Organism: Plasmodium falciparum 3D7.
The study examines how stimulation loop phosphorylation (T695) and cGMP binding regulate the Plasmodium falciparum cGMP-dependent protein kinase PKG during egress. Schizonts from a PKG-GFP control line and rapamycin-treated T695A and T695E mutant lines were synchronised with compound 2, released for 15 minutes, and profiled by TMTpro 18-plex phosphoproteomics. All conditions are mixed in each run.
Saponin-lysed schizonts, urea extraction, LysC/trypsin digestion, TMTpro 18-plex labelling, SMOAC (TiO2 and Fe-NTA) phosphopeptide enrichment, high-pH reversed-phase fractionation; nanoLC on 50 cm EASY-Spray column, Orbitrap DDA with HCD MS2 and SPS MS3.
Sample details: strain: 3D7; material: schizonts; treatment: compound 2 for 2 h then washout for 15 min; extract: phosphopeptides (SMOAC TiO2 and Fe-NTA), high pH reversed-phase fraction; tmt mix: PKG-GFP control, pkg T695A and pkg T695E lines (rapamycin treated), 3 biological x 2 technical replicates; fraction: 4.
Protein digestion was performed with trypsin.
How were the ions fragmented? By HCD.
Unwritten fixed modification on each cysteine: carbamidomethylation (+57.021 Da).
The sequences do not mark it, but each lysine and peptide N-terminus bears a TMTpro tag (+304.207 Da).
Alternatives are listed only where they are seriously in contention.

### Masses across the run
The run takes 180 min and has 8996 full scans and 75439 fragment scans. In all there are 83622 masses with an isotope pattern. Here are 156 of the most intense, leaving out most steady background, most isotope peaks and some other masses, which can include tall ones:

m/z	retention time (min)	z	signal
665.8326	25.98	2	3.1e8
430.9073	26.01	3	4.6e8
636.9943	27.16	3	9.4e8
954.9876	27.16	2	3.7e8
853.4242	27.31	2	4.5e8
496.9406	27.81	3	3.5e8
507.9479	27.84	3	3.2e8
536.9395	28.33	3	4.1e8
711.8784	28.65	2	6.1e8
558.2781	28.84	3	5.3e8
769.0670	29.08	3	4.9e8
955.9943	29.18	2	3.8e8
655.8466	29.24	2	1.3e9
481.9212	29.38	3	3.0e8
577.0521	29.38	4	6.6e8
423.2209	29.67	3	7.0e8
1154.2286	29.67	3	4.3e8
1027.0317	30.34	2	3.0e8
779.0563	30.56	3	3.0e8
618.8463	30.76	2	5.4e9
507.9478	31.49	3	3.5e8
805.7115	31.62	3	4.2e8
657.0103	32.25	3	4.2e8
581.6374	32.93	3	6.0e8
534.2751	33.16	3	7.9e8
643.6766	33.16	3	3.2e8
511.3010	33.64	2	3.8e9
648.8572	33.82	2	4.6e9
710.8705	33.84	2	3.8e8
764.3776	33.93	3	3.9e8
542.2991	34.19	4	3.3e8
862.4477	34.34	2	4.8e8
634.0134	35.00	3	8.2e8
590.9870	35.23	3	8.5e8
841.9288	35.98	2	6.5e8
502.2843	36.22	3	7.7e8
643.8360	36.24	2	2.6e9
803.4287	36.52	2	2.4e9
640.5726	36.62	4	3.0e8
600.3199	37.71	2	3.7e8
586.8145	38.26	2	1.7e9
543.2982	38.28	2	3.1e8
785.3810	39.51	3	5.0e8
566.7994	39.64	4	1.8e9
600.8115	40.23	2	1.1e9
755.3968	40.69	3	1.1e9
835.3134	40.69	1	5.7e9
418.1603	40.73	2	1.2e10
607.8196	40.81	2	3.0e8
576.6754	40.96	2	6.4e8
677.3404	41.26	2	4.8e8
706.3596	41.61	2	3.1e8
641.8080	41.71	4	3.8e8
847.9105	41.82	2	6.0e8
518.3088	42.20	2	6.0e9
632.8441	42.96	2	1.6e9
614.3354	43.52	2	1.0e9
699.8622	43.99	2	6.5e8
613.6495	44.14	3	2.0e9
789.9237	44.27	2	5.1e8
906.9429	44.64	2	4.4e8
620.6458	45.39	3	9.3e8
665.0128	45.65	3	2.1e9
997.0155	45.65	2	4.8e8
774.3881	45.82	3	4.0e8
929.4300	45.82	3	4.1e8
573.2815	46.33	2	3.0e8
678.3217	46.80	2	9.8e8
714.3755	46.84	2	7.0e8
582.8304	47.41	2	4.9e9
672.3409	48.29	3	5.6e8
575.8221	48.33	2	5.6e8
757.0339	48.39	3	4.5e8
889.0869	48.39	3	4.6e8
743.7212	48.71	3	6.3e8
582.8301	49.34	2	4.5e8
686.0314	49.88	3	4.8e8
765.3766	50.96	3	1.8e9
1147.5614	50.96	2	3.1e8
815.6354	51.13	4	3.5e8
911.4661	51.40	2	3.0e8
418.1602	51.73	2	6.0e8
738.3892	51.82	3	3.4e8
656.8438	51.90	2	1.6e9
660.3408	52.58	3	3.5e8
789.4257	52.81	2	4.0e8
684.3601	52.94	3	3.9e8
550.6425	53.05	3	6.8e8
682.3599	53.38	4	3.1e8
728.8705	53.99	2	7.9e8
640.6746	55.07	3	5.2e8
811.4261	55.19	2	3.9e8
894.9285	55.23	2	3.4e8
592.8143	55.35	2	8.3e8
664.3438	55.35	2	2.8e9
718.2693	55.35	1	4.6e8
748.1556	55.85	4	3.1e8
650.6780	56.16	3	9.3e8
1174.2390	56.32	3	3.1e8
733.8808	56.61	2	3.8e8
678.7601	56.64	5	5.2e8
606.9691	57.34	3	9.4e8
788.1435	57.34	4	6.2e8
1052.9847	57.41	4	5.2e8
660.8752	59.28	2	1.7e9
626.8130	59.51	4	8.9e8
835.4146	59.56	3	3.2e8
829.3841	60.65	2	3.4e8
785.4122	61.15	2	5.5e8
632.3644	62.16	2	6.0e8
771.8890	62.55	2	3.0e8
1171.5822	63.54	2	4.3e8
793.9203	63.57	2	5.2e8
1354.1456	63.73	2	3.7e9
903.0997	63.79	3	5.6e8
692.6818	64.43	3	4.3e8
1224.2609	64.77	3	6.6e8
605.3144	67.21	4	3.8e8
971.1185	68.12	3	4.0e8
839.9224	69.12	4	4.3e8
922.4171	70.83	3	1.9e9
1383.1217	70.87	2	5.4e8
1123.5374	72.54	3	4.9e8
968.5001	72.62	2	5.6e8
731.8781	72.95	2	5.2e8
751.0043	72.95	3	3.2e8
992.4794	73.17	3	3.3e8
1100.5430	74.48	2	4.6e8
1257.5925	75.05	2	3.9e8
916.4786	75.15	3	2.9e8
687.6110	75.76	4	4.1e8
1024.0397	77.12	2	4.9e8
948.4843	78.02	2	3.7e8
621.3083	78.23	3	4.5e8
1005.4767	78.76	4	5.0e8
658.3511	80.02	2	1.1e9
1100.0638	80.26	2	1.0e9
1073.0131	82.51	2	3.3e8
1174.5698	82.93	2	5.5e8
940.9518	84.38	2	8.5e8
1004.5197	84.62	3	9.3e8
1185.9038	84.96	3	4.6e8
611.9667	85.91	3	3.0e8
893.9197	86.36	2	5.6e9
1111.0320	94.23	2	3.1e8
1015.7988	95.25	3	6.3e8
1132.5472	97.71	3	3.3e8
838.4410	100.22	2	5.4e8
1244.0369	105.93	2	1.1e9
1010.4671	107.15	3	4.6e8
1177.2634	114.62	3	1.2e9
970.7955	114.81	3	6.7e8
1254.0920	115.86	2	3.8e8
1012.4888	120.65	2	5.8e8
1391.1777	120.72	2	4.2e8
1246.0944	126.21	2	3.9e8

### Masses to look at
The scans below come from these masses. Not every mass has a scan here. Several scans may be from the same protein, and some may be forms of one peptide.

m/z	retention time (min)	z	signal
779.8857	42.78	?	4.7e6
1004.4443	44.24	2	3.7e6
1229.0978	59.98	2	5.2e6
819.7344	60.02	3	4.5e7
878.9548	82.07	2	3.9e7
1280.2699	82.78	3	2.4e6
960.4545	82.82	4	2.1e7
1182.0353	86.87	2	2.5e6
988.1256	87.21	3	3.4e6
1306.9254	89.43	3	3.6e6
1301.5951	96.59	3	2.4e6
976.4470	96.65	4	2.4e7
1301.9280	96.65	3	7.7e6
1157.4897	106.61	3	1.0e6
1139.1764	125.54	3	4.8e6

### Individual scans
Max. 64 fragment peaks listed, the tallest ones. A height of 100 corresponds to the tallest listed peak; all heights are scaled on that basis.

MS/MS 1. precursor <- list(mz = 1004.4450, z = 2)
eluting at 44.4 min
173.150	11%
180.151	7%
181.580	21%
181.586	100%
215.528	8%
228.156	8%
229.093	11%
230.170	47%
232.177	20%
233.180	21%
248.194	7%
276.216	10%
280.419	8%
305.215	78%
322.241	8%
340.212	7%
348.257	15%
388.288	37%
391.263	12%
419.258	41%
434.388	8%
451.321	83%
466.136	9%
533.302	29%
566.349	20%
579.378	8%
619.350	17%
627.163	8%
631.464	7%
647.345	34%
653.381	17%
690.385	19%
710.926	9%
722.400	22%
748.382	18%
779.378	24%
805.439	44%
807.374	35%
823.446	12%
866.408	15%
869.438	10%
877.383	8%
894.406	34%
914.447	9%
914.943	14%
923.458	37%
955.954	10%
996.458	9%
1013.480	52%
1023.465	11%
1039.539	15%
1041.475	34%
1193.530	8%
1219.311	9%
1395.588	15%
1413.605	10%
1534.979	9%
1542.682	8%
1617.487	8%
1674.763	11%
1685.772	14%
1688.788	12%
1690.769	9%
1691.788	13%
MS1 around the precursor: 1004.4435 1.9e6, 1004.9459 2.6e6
What it could be:
* NNNCSFM[+15.9949]S[+79.9663]SDK (0.98)
Protein: PH domain-containing protein (PF3D7_1141300, Q8IHV2)
Assignments: 451.321 -> y1+, 566.349 -> y2+, 653.381 -> y3+, 419.258 -> b1+, 533.302 -> b2+, 647.345 -> b3+, 807.374 -> b4+, 894.406 -> b5+, 1041.475 -> b6+, 722.400 -> y4-H3PO4+, 869.438 -> y5-H3PO4+, 877.383 -> b5-NH3+, 1023.465 -> b6-H2O+, 391.263 -> a1+, 619.350 -> a3+, 779.378 -> a4+, 866.408 -> a5+, 1013.480 -> a6+, 305.215 -> whole tag

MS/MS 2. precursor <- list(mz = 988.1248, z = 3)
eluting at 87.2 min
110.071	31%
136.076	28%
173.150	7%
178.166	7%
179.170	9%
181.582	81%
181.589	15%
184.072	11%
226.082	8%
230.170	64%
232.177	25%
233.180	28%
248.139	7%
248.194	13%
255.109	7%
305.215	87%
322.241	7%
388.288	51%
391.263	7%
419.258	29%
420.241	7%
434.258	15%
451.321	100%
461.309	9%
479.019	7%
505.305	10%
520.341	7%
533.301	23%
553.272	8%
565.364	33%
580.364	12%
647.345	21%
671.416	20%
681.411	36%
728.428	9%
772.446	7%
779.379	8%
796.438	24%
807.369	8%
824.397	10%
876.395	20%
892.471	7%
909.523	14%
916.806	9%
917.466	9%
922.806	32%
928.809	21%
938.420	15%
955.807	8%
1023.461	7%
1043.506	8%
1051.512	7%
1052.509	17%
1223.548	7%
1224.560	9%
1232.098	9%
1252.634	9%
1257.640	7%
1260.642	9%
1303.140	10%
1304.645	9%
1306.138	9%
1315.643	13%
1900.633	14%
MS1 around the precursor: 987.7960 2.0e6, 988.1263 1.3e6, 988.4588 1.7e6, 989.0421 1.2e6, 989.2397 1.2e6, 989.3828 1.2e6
Compared with scan 1, the neutral mass is about 954.48 Da heavier. Shared peaks include that scan's b1+, b2+, b3+, b4+ and y1+.
What it could be:
* NNNCS[+79.9663]FMS[+79.9663]SDKLDTEK (0.90)
* NNNCS[+79.9663]FMSS[+79.9663]DKLDTEK (0.05)
The site of the modification is ambiguous.
Protein: PH domain-containing protein (PF3D7_1141300, Q8IHV2)
Assignments, taking the likeliest candidate: 451.321 -> y1+, 580.364 -> y2+, 681.411 -> y3+, 796.438 -> y4+, 909.523 -> y5+, 671.416 -> y6++, 772.446 -> y8++, 419.258 -> b1+, 533.301 -> b2+, 647.345 -> b3+, 807.369 -> b4+, 876.395 -> b5-H3PO4+, 1023.461 -> b6-H3PO4+, 391.263 -> a1+, 505.305 -> a2+, 779.379 -> a4+, 305.215 -> whole tag

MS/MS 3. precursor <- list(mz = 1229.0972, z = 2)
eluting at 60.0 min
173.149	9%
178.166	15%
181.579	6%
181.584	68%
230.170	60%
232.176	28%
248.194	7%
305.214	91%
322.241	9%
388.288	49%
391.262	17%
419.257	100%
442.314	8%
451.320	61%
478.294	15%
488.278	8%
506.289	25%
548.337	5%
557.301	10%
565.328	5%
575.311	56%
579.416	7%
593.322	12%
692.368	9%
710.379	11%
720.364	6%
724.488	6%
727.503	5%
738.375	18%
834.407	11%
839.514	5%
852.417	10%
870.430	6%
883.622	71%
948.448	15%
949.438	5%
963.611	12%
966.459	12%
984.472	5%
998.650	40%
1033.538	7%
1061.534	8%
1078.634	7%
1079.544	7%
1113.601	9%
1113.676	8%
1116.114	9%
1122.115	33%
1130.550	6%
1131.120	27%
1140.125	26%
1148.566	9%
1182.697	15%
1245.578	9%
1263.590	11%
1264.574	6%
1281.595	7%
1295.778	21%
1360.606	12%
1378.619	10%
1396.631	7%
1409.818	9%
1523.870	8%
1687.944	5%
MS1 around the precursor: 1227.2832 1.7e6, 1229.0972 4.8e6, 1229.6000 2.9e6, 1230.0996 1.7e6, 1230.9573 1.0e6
What it could be:
* NSS[+79.9663]YNNLS[+79.9663]DDKK (0.98)
Protein: PH domain-containing protein (PF3D7_1141300, Q8IHV2)
Assignments: 451.320 -> y1+, 883.622 -> y2+, 998.650 -> y3+, 1113.676 -> y4+, 419.257 -> b1+, 506.289 -> b2+, 1182.697 -> y5-H3PO4+, 1295.778 -> y6-H3PO4+, 1409.818 -> y7-H3PO4+, 1523.870 -> y8-H3PO4+, 488.278 -> b2-H2O+, 575.311 -> b3-H3PO4+, 738.375 -> b4-H3PO4+, 852.417 -> b5-H3PO4+, 966.459 -> b6-H3PO4+, 1079.544 -> b7-H3PO4+, 391.262 -> a1+, 478.294 -> a2+, 548.337 -> internal-DK, 305.214 -> whole tag

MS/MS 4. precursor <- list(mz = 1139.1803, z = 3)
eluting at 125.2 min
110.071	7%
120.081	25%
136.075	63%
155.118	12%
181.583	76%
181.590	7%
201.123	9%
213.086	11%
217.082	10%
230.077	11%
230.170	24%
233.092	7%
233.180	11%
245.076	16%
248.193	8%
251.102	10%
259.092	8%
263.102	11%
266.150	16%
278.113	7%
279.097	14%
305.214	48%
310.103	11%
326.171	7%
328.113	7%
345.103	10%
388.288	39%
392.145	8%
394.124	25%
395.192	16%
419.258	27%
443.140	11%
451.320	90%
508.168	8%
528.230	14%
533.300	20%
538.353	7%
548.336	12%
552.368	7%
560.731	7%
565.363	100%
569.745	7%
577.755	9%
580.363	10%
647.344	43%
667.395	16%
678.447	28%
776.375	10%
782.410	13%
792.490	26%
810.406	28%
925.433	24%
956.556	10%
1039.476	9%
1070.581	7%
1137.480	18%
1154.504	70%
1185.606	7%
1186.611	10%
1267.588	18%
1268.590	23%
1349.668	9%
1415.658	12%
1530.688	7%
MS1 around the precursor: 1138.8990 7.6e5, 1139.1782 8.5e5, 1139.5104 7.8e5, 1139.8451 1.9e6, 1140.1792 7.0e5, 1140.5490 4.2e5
What it could be:
* NNNYDNDIFDEES[+79.9663]IYDDYNINK (0.75)
* NNNYDNDIFDEESIY[+79.9663]DDYNINK (0.20)
The site of the modification is ambiguous.
Protein: PH domain-containing protein (PF3D7_1141300, Q8IHV2)
Assignments, taking the likeliest candidate: 451.320 -> y1+, 565.363 -> y2+, 678.447 -> y3+, 792.490 -> y4+, 1070.581 -> y6+, 1185.606 -> y7+, 419.258 -> b1+, 533.300 -> b2+, 647.344 -> b3+, 810.406 -> b4+, 925.433 -> b5+, 1039.476 -> b6+, 1154.504 -> b7+, 1267.588 -> b8+, 548.336 -> y2-NH3+, 1137.480 -> b7-NH3+, 782.410 -> a4+, 217.082 -> internal-DE-CO, 230.077 -> internal-DN, 245.076 -> internal-DE, 251.102 -> internal-YD-CO, 259.092 -> internal-EE, 263.102 -> internal-FD, 278.113 -> internal-NY, 279.097 -> internal-YD, 345.103 -> internal-DND, 392.145 -> internal-FDE, 394.124 -> internal-YDD, 508.168 -> internal-YDND, 120.081 -> Imm-F, 136.075 -> Imm-Y, 305.214 -> whole tag, 1186.611 -> y7+ isotope, 1268.590 -> b8+ isotope

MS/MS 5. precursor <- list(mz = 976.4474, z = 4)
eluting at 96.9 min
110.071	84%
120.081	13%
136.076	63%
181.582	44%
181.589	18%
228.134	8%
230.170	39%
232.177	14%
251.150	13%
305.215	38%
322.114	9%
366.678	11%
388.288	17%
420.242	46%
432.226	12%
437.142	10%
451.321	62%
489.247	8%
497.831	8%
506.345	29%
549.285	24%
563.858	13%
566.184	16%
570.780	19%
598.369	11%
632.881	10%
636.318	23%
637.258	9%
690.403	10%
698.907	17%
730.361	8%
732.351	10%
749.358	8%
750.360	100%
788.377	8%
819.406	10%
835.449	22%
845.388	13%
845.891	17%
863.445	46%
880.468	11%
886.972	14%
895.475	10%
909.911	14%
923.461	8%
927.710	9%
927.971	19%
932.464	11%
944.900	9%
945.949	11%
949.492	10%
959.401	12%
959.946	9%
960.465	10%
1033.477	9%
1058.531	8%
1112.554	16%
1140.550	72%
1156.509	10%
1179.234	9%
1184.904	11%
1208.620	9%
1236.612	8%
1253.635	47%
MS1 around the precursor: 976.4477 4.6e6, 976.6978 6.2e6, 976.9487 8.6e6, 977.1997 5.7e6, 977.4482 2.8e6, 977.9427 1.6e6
What it could be:
* DESNLNYLHS[+79.9663]DDEVFMDNSS[+79.9663]DQKK (0.85)
* DESNLNYLHS[+79.9663]DDEVFMDNS[+79.9663]SDQKK (0.15)
The site of the modification is ambiguous.
Protein: PH domain-containing protein (PF3D7_1141300, Q8IHV2)
Assignments, taking the likeliest candidate: 451.321 -> y1+, 506.345 -> y3++, 563.858 -> y4++, 420.242 -> b1+, 549.285 -> b2+, 636.318 -> b3+, 750.360 -> b4+, 863.445 -> b5+, 1140.550 -> b7+, 1253.635 -> b8+, 497.831 -> y3-NH3++, 598.369 -> y5-H3PO4++, 698.907 -> y7-H3PO4++, 895.475 -> y10-H3PO4++, 732.351 -> b4-H2O+, 960.465 -> b6-NH3+, 1236.612 -> b8-NH3+, 730.361 -> b10-H3PO4++, 845.388 -> b12-H3PO4++, 909.911 -> b13-H3PO4++, 835.449 -> a5+, 1112.554 -> a7+, 228.134 -> internal-NL, 251.150 -> internal-LH, 110.071 -> Imm-H, 120.081 -> Imm-F, 136.076 -> Imm-Y, 305.215 -> whole tag, 845.891 -> b12-H3PO4++ isotope

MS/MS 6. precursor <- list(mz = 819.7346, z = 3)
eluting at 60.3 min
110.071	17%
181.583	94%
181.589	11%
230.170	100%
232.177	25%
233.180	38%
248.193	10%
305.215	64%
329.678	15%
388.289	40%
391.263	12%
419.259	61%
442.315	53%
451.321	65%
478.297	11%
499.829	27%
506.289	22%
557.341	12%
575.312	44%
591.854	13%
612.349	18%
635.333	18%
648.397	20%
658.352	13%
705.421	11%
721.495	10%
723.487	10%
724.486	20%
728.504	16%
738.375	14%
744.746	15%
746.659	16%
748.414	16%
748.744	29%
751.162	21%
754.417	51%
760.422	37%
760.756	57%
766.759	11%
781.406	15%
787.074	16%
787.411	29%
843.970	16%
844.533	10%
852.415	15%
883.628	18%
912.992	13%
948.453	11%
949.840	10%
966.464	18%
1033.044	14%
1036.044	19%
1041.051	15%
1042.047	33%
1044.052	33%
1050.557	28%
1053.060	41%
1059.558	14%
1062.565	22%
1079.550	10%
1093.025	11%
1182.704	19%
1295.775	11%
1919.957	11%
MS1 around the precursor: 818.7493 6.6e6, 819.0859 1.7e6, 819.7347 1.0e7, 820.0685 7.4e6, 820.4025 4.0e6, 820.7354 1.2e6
The same neutral mass as scan 3, at another charge and at about the same time. Shared peaks include that scan's b1+, b2+, y1+ and y2+.
What it could be:
* NSS[+79.9663]YNNLS[+79.9663]DDKK (0.98)
Protein: PH domain-containing protein (PF3D7_1141300, Q8IHV2)
Assignments: 451.321 -> y1+, 883.628 -> y2+, 442.315 -> y2++, 499.829 -> y3++, 557.341 -> y4++, 419.259 -> b1+, 506.289 -> b2+, 1182.704 -> y5-H3PO4+, 591.854 -> y5-H3PO4++, 1295.775 -> y6-H3PO4+, 648.397 -> y6-H3PO4++, 705.421 -> y7-H3PO4++, 843.970 -> y9-H3PO4++, 575.312 -> b3-H3PO4+, 738.375 -> b4-H3PO4+, 852.415 -> b5-H3PO4+, 966.464 -> b6-H3PO4+, 1079.550 -> b7-H3PO4+, 391.263 -> a1+, 478.297 -> a2+, 787.074 -> parent-H3PO4+++, 305.215 -> whole tag, 787.411 -> parent-H3PO4+++ isotope

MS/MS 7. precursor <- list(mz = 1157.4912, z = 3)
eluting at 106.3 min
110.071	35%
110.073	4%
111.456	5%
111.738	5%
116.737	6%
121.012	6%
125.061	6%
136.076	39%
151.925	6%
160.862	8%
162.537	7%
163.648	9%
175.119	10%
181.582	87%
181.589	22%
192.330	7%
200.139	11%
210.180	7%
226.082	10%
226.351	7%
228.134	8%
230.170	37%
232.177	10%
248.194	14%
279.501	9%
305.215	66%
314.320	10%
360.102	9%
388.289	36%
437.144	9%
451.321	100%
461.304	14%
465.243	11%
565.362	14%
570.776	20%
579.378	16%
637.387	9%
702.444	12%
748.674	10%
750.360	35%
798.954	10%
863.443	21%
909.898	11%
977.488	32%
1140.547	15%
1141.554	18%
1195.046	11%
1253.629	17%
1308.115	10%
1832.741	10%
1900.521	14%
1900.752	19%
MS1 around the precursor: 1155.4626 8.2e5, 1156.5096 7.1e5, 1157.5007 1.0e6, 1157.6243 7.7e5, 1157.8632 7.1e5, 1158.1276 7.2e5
What it could be:
* DESNLNYLHS[+79.9663]DDEVFMDNSS[+79.9663]DQK (0.35)
* DESNLNYLHSDDEVFMDNS[+79.9663]S[+79.9663]DQK (0.30)
* DESNLNYLHS[+79.9663]DDEVFMDNS[+79.9663]SDQK (0.25)
The site of the modification is ambiguous.
Protein: PH domain-containing protein (PF3D7_1141300, Q8IHV2)
Assignments, taking the likeliest candidate: 451.321 -> y1+, 579.378 -> y2+, 750.360 -> b4+, 863.443 -> b5+, 977.488 -> b6+, 1140.547 -> b7+, 1253.629 -> b8+, 360.102 -> internal-DDE, 110.071 -> Imm-H, 136.076 -> Imm-Y, 305.215 -> whole tag, 1141.554 -> b7+ isotope

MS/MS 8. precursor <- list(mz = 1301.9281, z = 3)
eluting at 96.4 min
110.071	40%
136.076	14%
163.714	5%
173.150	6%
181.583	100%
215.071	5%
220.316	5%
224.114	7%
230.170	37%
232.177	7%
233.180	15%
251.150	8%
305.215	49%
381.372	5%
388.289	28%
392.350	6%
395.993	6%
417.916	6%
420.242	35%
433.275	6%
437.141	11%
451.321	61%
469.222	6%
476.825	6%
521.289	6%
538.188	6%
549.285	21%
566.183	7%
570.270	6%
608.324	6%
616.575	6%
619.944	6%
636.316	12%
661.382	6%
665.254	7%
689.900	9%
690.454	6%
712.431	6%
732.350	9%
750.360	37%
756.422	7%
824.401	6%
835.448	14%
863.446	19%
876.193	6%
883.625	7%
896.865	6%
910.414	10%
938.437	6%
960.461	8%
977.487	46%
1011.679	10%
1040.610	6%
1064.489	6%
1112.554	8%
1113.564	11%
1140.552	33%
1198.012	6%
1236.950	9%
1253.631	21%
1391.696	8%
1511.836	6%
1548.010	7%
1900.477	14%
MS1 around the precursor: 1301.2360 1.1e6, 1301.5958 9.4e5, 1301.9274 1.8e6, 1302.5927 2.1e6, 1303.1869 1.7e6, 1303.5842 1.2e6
What it could be:
* DESNLNYLHS[+79.9663]DDEVFMDNSS[+79.9663]DQKK with an M+1 precursor (0.60)
* DESNLNYLHS[+79.9663]DDEVFMDNS[+79.9663]SDQKK with an M+1 precursor (0.40)
The site of the modification is ambiguous.
Protein: PH domain-containing protein (PF3D7_1141300, Q8IHV2)
Assignments, taking the likeliest candidate: 451.321 -> y1+, 883.625 -> y2+, 1011.679 -> y3+, 420.242 -> b1+, 549.285 -> b2+, 636.316 -> b3+, 750.360 -> b4+, 863.446 -> b5+, 977.487 -> b6+, 1140.552 -> b7+, 1253.631 -> b8+, 1511.836 -> y8-H3PO4+, 756.422 -> y8-H3PO4++, 732.350 -> b4-H2O+, 960.461 -> b6-NH3+, 521.289 -> a2+, 608.324 -> a3+, 835.448 -> a5+, 1112.554 -> a7+, 251.150 -> internal-LH, 110.071 -> Imm-H, 136.076 -> Imm-Y, 305.215 -> whole tag, 1113.564 -> a7+ isotope

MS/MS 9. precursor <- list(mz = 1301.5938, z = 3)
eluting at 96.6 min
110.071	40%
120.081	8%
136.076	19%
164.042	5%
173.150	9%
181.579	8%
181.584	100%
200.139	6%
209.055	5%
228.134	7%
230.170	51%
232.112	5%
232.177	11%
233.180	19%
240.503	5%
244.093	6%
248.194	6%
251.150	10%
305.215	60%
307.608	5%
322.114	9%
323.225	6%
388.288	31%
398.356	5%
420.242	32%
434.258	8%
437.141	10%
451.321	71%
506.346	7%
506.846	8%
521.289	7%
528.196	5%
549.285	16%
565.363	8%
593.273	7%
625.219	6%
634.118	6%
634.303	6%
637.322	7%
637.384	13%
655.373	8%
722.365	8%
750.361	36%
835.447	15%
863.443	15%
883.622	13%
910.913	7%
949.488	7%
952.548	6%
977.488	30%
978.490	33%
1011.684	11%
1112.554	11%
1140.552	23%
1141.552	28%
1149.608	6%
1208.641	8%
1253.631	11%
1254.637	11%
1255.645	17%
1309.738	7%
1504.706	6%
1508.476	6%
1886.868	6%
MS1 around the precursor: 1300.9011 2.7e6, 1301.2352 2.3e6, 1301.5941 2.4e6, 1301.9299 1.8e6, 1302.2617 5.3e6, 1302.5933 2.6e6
What it could be:
* DESNLNYLHSDDEVFMDNS[+79.9663]S[+79.9663]DQKK (0.45)
* DESNLNYLHS[+79.9663]DDEVFMDNSS[+79.9663]DQKK (0.20)
* DESNLNYLHS[+79.9663]DDEVFMDNS[+79.9663]SDQKK (0.20)
The site of the modification is ambiguous.
Protein: PH domain-containing protein (PF3D7_1141300, Q8IHV2)
Assignments, taking the likeliest candidate: 451.321 -> y1+, 883.622 -> y2+, 1011.684 -> y3+, 506.346 -> y3++, 910.913 -> y9++, 420.242 -> b1+, 549.285 -> b2+, 750.361 -> b4+, 863.443 -> b5+, 977.488 -> b6+, 1140.552 -> b7+, 1253.631 -> b8+, 521.289 -> a2+, 722.365 -> a4+, 835.447 -> a5+, 949.488 -> a6+, 1112.554 -> a7+, 110.071 -> Imm-H, 120.081 -> Imm-F, 136.076 -> Imm-Y, 305.215 -> whole tag, 506.846 -> y3++ isotope, 978.490 -> b6+ isotope, 1141.552 -> b7+ isotope, 1254.637 -> b8+ isotope, 1255.645 -> b8+ 2nd isotope

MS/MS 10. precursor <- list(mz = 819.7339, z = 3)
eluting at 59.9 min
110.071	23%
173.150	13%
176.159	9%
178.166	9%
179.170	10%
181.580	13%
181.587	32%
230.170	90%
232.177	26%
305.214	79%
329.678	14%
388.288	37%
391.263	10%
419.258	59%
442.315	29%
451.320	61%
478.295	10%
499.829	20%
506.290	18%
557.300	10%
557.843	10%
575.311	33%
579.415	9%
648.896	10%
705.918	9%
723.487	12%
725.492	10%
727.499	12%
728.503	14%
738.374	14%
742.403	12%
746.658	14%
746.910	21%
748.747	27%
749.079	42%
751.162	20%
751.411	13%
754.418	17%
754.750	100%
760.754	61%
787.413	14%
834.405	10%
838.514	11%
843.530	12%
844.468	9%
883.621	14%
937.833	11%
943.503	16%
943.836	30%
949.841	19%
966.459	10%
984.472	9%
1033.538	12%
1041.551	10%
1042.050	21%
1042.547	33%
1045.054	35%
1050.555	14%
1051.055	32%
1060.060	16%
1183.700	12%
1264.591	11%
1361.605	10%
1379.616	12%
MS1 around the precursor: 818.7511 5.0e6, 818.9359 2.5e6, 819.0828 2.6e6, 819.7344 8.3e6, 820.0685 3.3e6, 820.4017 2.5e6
Same neutral mass as scan 3, in a different charge state and at about the same time. The peaks in common include that scan's b1+, b2+, y1+ and y2+.
What it could be:
* NSS[+79.9663]YNNLS[+79.9663]DDKK (0.98)
Protein: PH domain-containing protein (PF3D7_1141300, Q8IHV2)
Assignments: 451.320 -> y1+, 883.621 -> y2+, 442.315 -> y2++, 499.829 -> y3++, 419.258 -> b1+, 506.290 -> b2+, 575.311 -> b3-H3PO4+, 738.374 -> b4-H3PO4+, 966.459 -> b6-H3PO4+, 391.263 -> a1+, 478.295 -> a2+, 305.214 -> whole tag

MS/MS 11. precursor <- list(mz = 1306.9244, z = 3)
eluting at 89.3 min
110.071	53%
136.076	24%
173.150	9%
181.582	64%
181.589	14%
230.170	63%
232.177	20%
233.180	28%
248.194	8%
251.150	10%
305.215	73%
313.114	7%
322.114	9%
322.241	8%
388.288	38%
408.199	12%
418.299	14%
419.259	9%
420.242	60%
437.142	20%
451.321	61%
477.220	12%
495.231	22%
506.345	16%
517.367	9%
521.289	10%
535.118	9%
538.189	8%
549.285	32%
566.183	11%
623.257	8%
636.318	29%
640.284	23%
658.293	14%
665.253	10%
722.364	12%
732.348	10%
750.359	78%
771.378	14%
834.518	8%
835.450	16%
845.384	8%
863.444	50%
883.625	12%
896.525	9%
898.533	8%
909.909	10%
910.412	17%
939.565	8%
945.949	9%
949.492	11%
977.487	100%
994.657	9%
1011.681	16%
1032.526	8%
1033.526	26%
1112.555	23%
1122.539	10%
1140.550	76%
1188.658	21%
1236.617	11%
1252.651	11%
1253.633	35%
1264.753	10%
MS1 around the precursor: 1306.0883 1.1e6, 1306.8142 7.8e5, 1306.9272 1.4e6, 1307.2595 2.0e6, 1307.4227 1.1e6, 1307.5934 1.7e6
Relative to scan 5, the neutral mass is about 15.99 Da heavier. The peaks in common include that scan's b2+, b3+, b4+, b5+, b7+, b8+, y1+ and y3++.
What it could be:
* DESNLNYLHS[+79.9663]DDEVFM[+15.9949]DNS[+79.9663]SDQKK (0.55)
* DESNLNYLHS[+79.9663]DDEVFM[+15.9949]DNSS[+79.9663]DQKK (0.40)
The site of the modification is ambiguous.
Protein: PH domain-containing protein (PF3D7_1141300, Q8IHV2)
Assignments, taking the likeliest candidate: 451.321 -> y1+, 883.625 -> y2+, 1011.681 -> y3+, 506.345 -> y3++, 420.242 -> b1+, 549.285 -> b2+, 636.318 -> b3+, 750.359 -> b4+, 863.444 -> b5+, 977.487 -> b6+, 1140.550 -> b7+, 1253.633 -> b8+, 994.657 -> y3-NH3+, 732.348 -> b4-H2O+, 1122.539 -> b7-H2O+, 1236.617 -> b8-NH3+, 845.384 -> b12-H3PO4++, 909.909 -> b13-H3PO4++, 521.289 -> a2+, 722.364 -> a4+, 835.450 -> a5+, 949.492 -> a6+, 1112.555 -> a7+, 251.150 -> internal-LH, 535.118 -> internal-HS[+79.9663]DD, 110.071 -> Imm-H, 136.076 -> Imm-Y, 305.215 -> whole tag, 910.412 -> b13-H3PO4++ isotope

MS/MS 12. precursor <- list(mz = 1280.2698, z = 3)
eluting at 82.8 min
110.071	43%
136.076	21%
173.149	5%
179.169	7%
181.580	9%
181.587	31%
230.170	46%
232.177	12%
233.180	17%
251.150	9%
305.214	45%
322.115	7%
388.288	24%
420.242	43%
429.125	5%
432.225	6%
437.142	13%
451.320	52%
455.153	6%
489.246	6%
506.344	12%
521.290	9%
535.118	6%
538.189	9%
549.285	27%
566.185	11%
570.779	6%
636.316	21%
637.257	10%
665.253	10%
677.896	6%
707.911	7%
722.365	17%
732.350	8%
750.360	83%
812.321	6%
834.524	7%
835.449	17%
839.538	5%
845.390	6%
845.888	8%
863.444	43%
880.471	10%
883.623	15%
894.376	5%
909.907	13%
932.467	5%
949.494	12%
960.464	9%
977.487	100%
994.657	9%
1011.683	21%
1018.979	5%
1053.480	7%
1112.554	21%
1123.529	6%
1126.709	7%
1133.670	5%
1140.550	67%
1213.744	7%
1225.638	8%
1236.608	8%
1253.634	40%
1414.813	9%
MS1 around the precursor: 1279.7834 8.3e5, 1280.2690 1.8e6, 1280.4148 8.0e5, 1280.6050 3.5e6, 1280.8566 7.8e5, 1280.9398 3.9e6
Against scan 5, this peptide measures about 63.97 Da lighter. Recurring here: scan 5's b2+, b3+, b4+, b5+, b7+, b8+, y1+ and y3++.
What it could be:
* DESNLNYLHS[+79.9663]DDEVFM[+15.9949]DNSSDQKK (0.99)
Protein: PH domain-containing protein (PF3D7_1141300, Q8IHV2)
Assignments: 451.320 -> y1+, 883.623 -> y2+, 1011.683 -> y3+, 506.344 -> y3++, 1126.709 -> y4+, 1213.744 -> y5+, 1414.813 -> y7+, 707.911 -> y7++, 420.242 -> b1+, 549.285 -> b2+, 636.316 -> b3+, 750.360 -> b4+, 863.444 -> b5+, 977.487 -> b6+, 1140.550 -> b7+, 1253.634 -> b8+, 894.376 -> b12++, 994.657 -> y3-NH3+, 732.350 -> b4-H2O+, 960.464 -> b6-NH3+, 1123.529 -> b7-NH3+, 1236.608 -> b8-NH3+, 845.390 -> b12-H3PO4++, 909.907 -> b13-H3PO4++, 521.290 -> a2+, 722.365 -> a4+, 835.449 -> a5+, 949.494 -> a6+, 1112.554 -> a7+, 1225.638 -> a8+, 251.150 -> internal-LH, 535.118 -> internal-HS[+79.9663]DD, 110.071 -> Imm-H, 136.076 -> Imm-Y, 305.214 -> whole tag, 845.888 -> b12-H3PO4++ isotope

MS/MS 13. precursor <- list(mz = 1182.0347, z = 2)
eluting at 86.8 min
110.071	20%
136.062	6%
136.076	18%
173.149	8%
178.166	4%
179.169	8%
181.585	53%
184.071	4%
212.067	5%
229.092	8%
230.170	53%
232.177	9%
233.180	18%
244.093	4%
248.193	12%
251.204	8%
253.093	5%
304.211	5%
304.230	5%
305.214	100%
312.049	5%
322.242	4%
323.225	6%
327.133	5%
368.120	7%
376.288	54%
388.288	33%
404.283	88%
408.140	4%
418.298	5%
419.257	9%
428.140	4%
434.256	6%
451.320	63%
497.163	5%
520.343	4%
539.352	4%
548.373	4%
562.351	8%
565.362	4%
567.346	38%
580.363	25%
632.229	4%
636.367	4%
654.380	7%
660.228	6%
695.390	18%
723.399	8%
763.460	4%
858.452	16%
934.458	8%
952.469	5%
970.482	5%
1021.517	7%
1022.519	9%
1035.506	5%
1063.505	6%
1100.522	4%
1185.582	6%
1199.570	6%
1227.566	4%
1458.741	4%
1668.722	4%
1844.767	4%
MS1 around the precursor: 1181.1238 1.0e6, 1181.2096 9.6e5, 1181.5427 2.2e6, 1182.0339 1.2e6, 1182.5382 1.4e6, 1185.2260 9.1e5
What it could be:
* VYSS[+79.9663]NDEYYYDEK (0.80)
* VYSSNDEY[+79.9663]YYDEK (0.15)
The site of the modification is ambiguous.
Protein: PH domain-containing protein (PF3D7_1141300, Q8IHV2)
Assignments, taking the likeliest candidate: 451.320 -> y1+, 580.363 -> y2+, 695.390 -> y3+, 858.452 -> y4+, 1021.517 -> y5+, 404.283 -> b1+, 567.346 -> b2+, 654.380 -> b3+, 562.351 -> y2-H2O+, 636.367 -> b3-H2O+, 723.399 -> b4-H3PO4+, 952.469 -> b6-H3PO4+, 376.288 -> a1+, 539.352 -> a2+, 327.133 -> internal-YY, 408.140 -> internal-DEY, 136.076 -> Imm-Y, 305.214 -> whole tag, 1022.519 -> y5+ isotope

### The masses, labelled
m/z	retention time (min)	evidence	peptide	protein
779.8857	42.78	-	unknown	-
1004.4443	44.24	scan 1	NNNCSFM[+15.9949]S[+79.9663]SDK	PH domain-containing protein (Q8IHV2)
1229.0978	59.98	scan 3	NSS[+79.9663]YNNLS[+79.9663]DDKK	PH domain-containing protein (Q8IHV2)
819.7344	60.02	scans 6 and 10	NSS[+79.9663]YNNLS[+79.9663]DDKK	PH domain-containing protein (Q8IHV2)
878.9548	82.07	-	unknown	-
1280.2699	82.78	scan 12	DESNLNYLHS[+79.9663]DDEVFM[+15.9949]DNSSDQKK	PH domain-containing protein (Q8IHV2)
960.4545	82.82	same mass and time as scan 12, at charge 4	DESNLNYLHS[+79.9663]DDEVFM[+15.9949]DNSSDQKK	PH domain-containing protein (Q8IHV2)
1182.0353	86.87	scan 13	VYSS[+79.9663]NDEYYYDEK (site uncertain)	PH domain-containing protein (Q8IHV2)
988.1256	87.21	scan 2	NNNCS[+79.9663]FMS[+79.9663]SDKLDTEK (site uncertain)	PH domain-containing protein (Q8IHV2)
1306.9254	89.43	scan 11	DESNLNYLHS[+79.9663]DDEVFM[+15.9949]DNS[+79.9663]SDQKK (site uncertain)	PH domain-containing protein (Q8IHV2)
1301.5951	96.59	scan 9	DESNLNYLHSDDEVFMDNS[+79.9663]S[+79.9663]DQKK (site uncertain)	PH domain-containing protein (Q8IHV2)
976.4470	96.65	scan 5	DESNLNYLHS[+79.9663]DDEVFMDNSS[+79.9663]DQKK (site uncertain)	PH domain-containing protein (Q8IHV2)
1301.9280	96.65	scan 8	DESNLNYLHS[+79.9663]DDEVFMDNSS[+79.9663]DQKK with an M+1 precursor (site uncertain)	PH domain-containing protein (Q8IHV2)
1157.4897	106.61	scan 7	DESNLNYLHS[+79.9663]DDEVFMDNSS[+79.9663]DQK (site uncertain)	PH domain-containing protein (Q8IHV2)
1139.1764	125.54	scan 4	NNNYDNDIFDEES[+79.9663]IYDDYNINK (site uncertain)	PH domain-containing protein (Q8IHV2)

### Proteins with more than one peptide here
- Scans 1, 2, 3, 4, 5, 6, 7, 8, 9, 10, 11, 12 and 13: 7 peptides of PH domain-containing protein (PF3D7_1141300, Q8IHV2). These scans cover residues 49-64, 68-80, 112-123, 142-163 and 217-240 of its 1012 residues.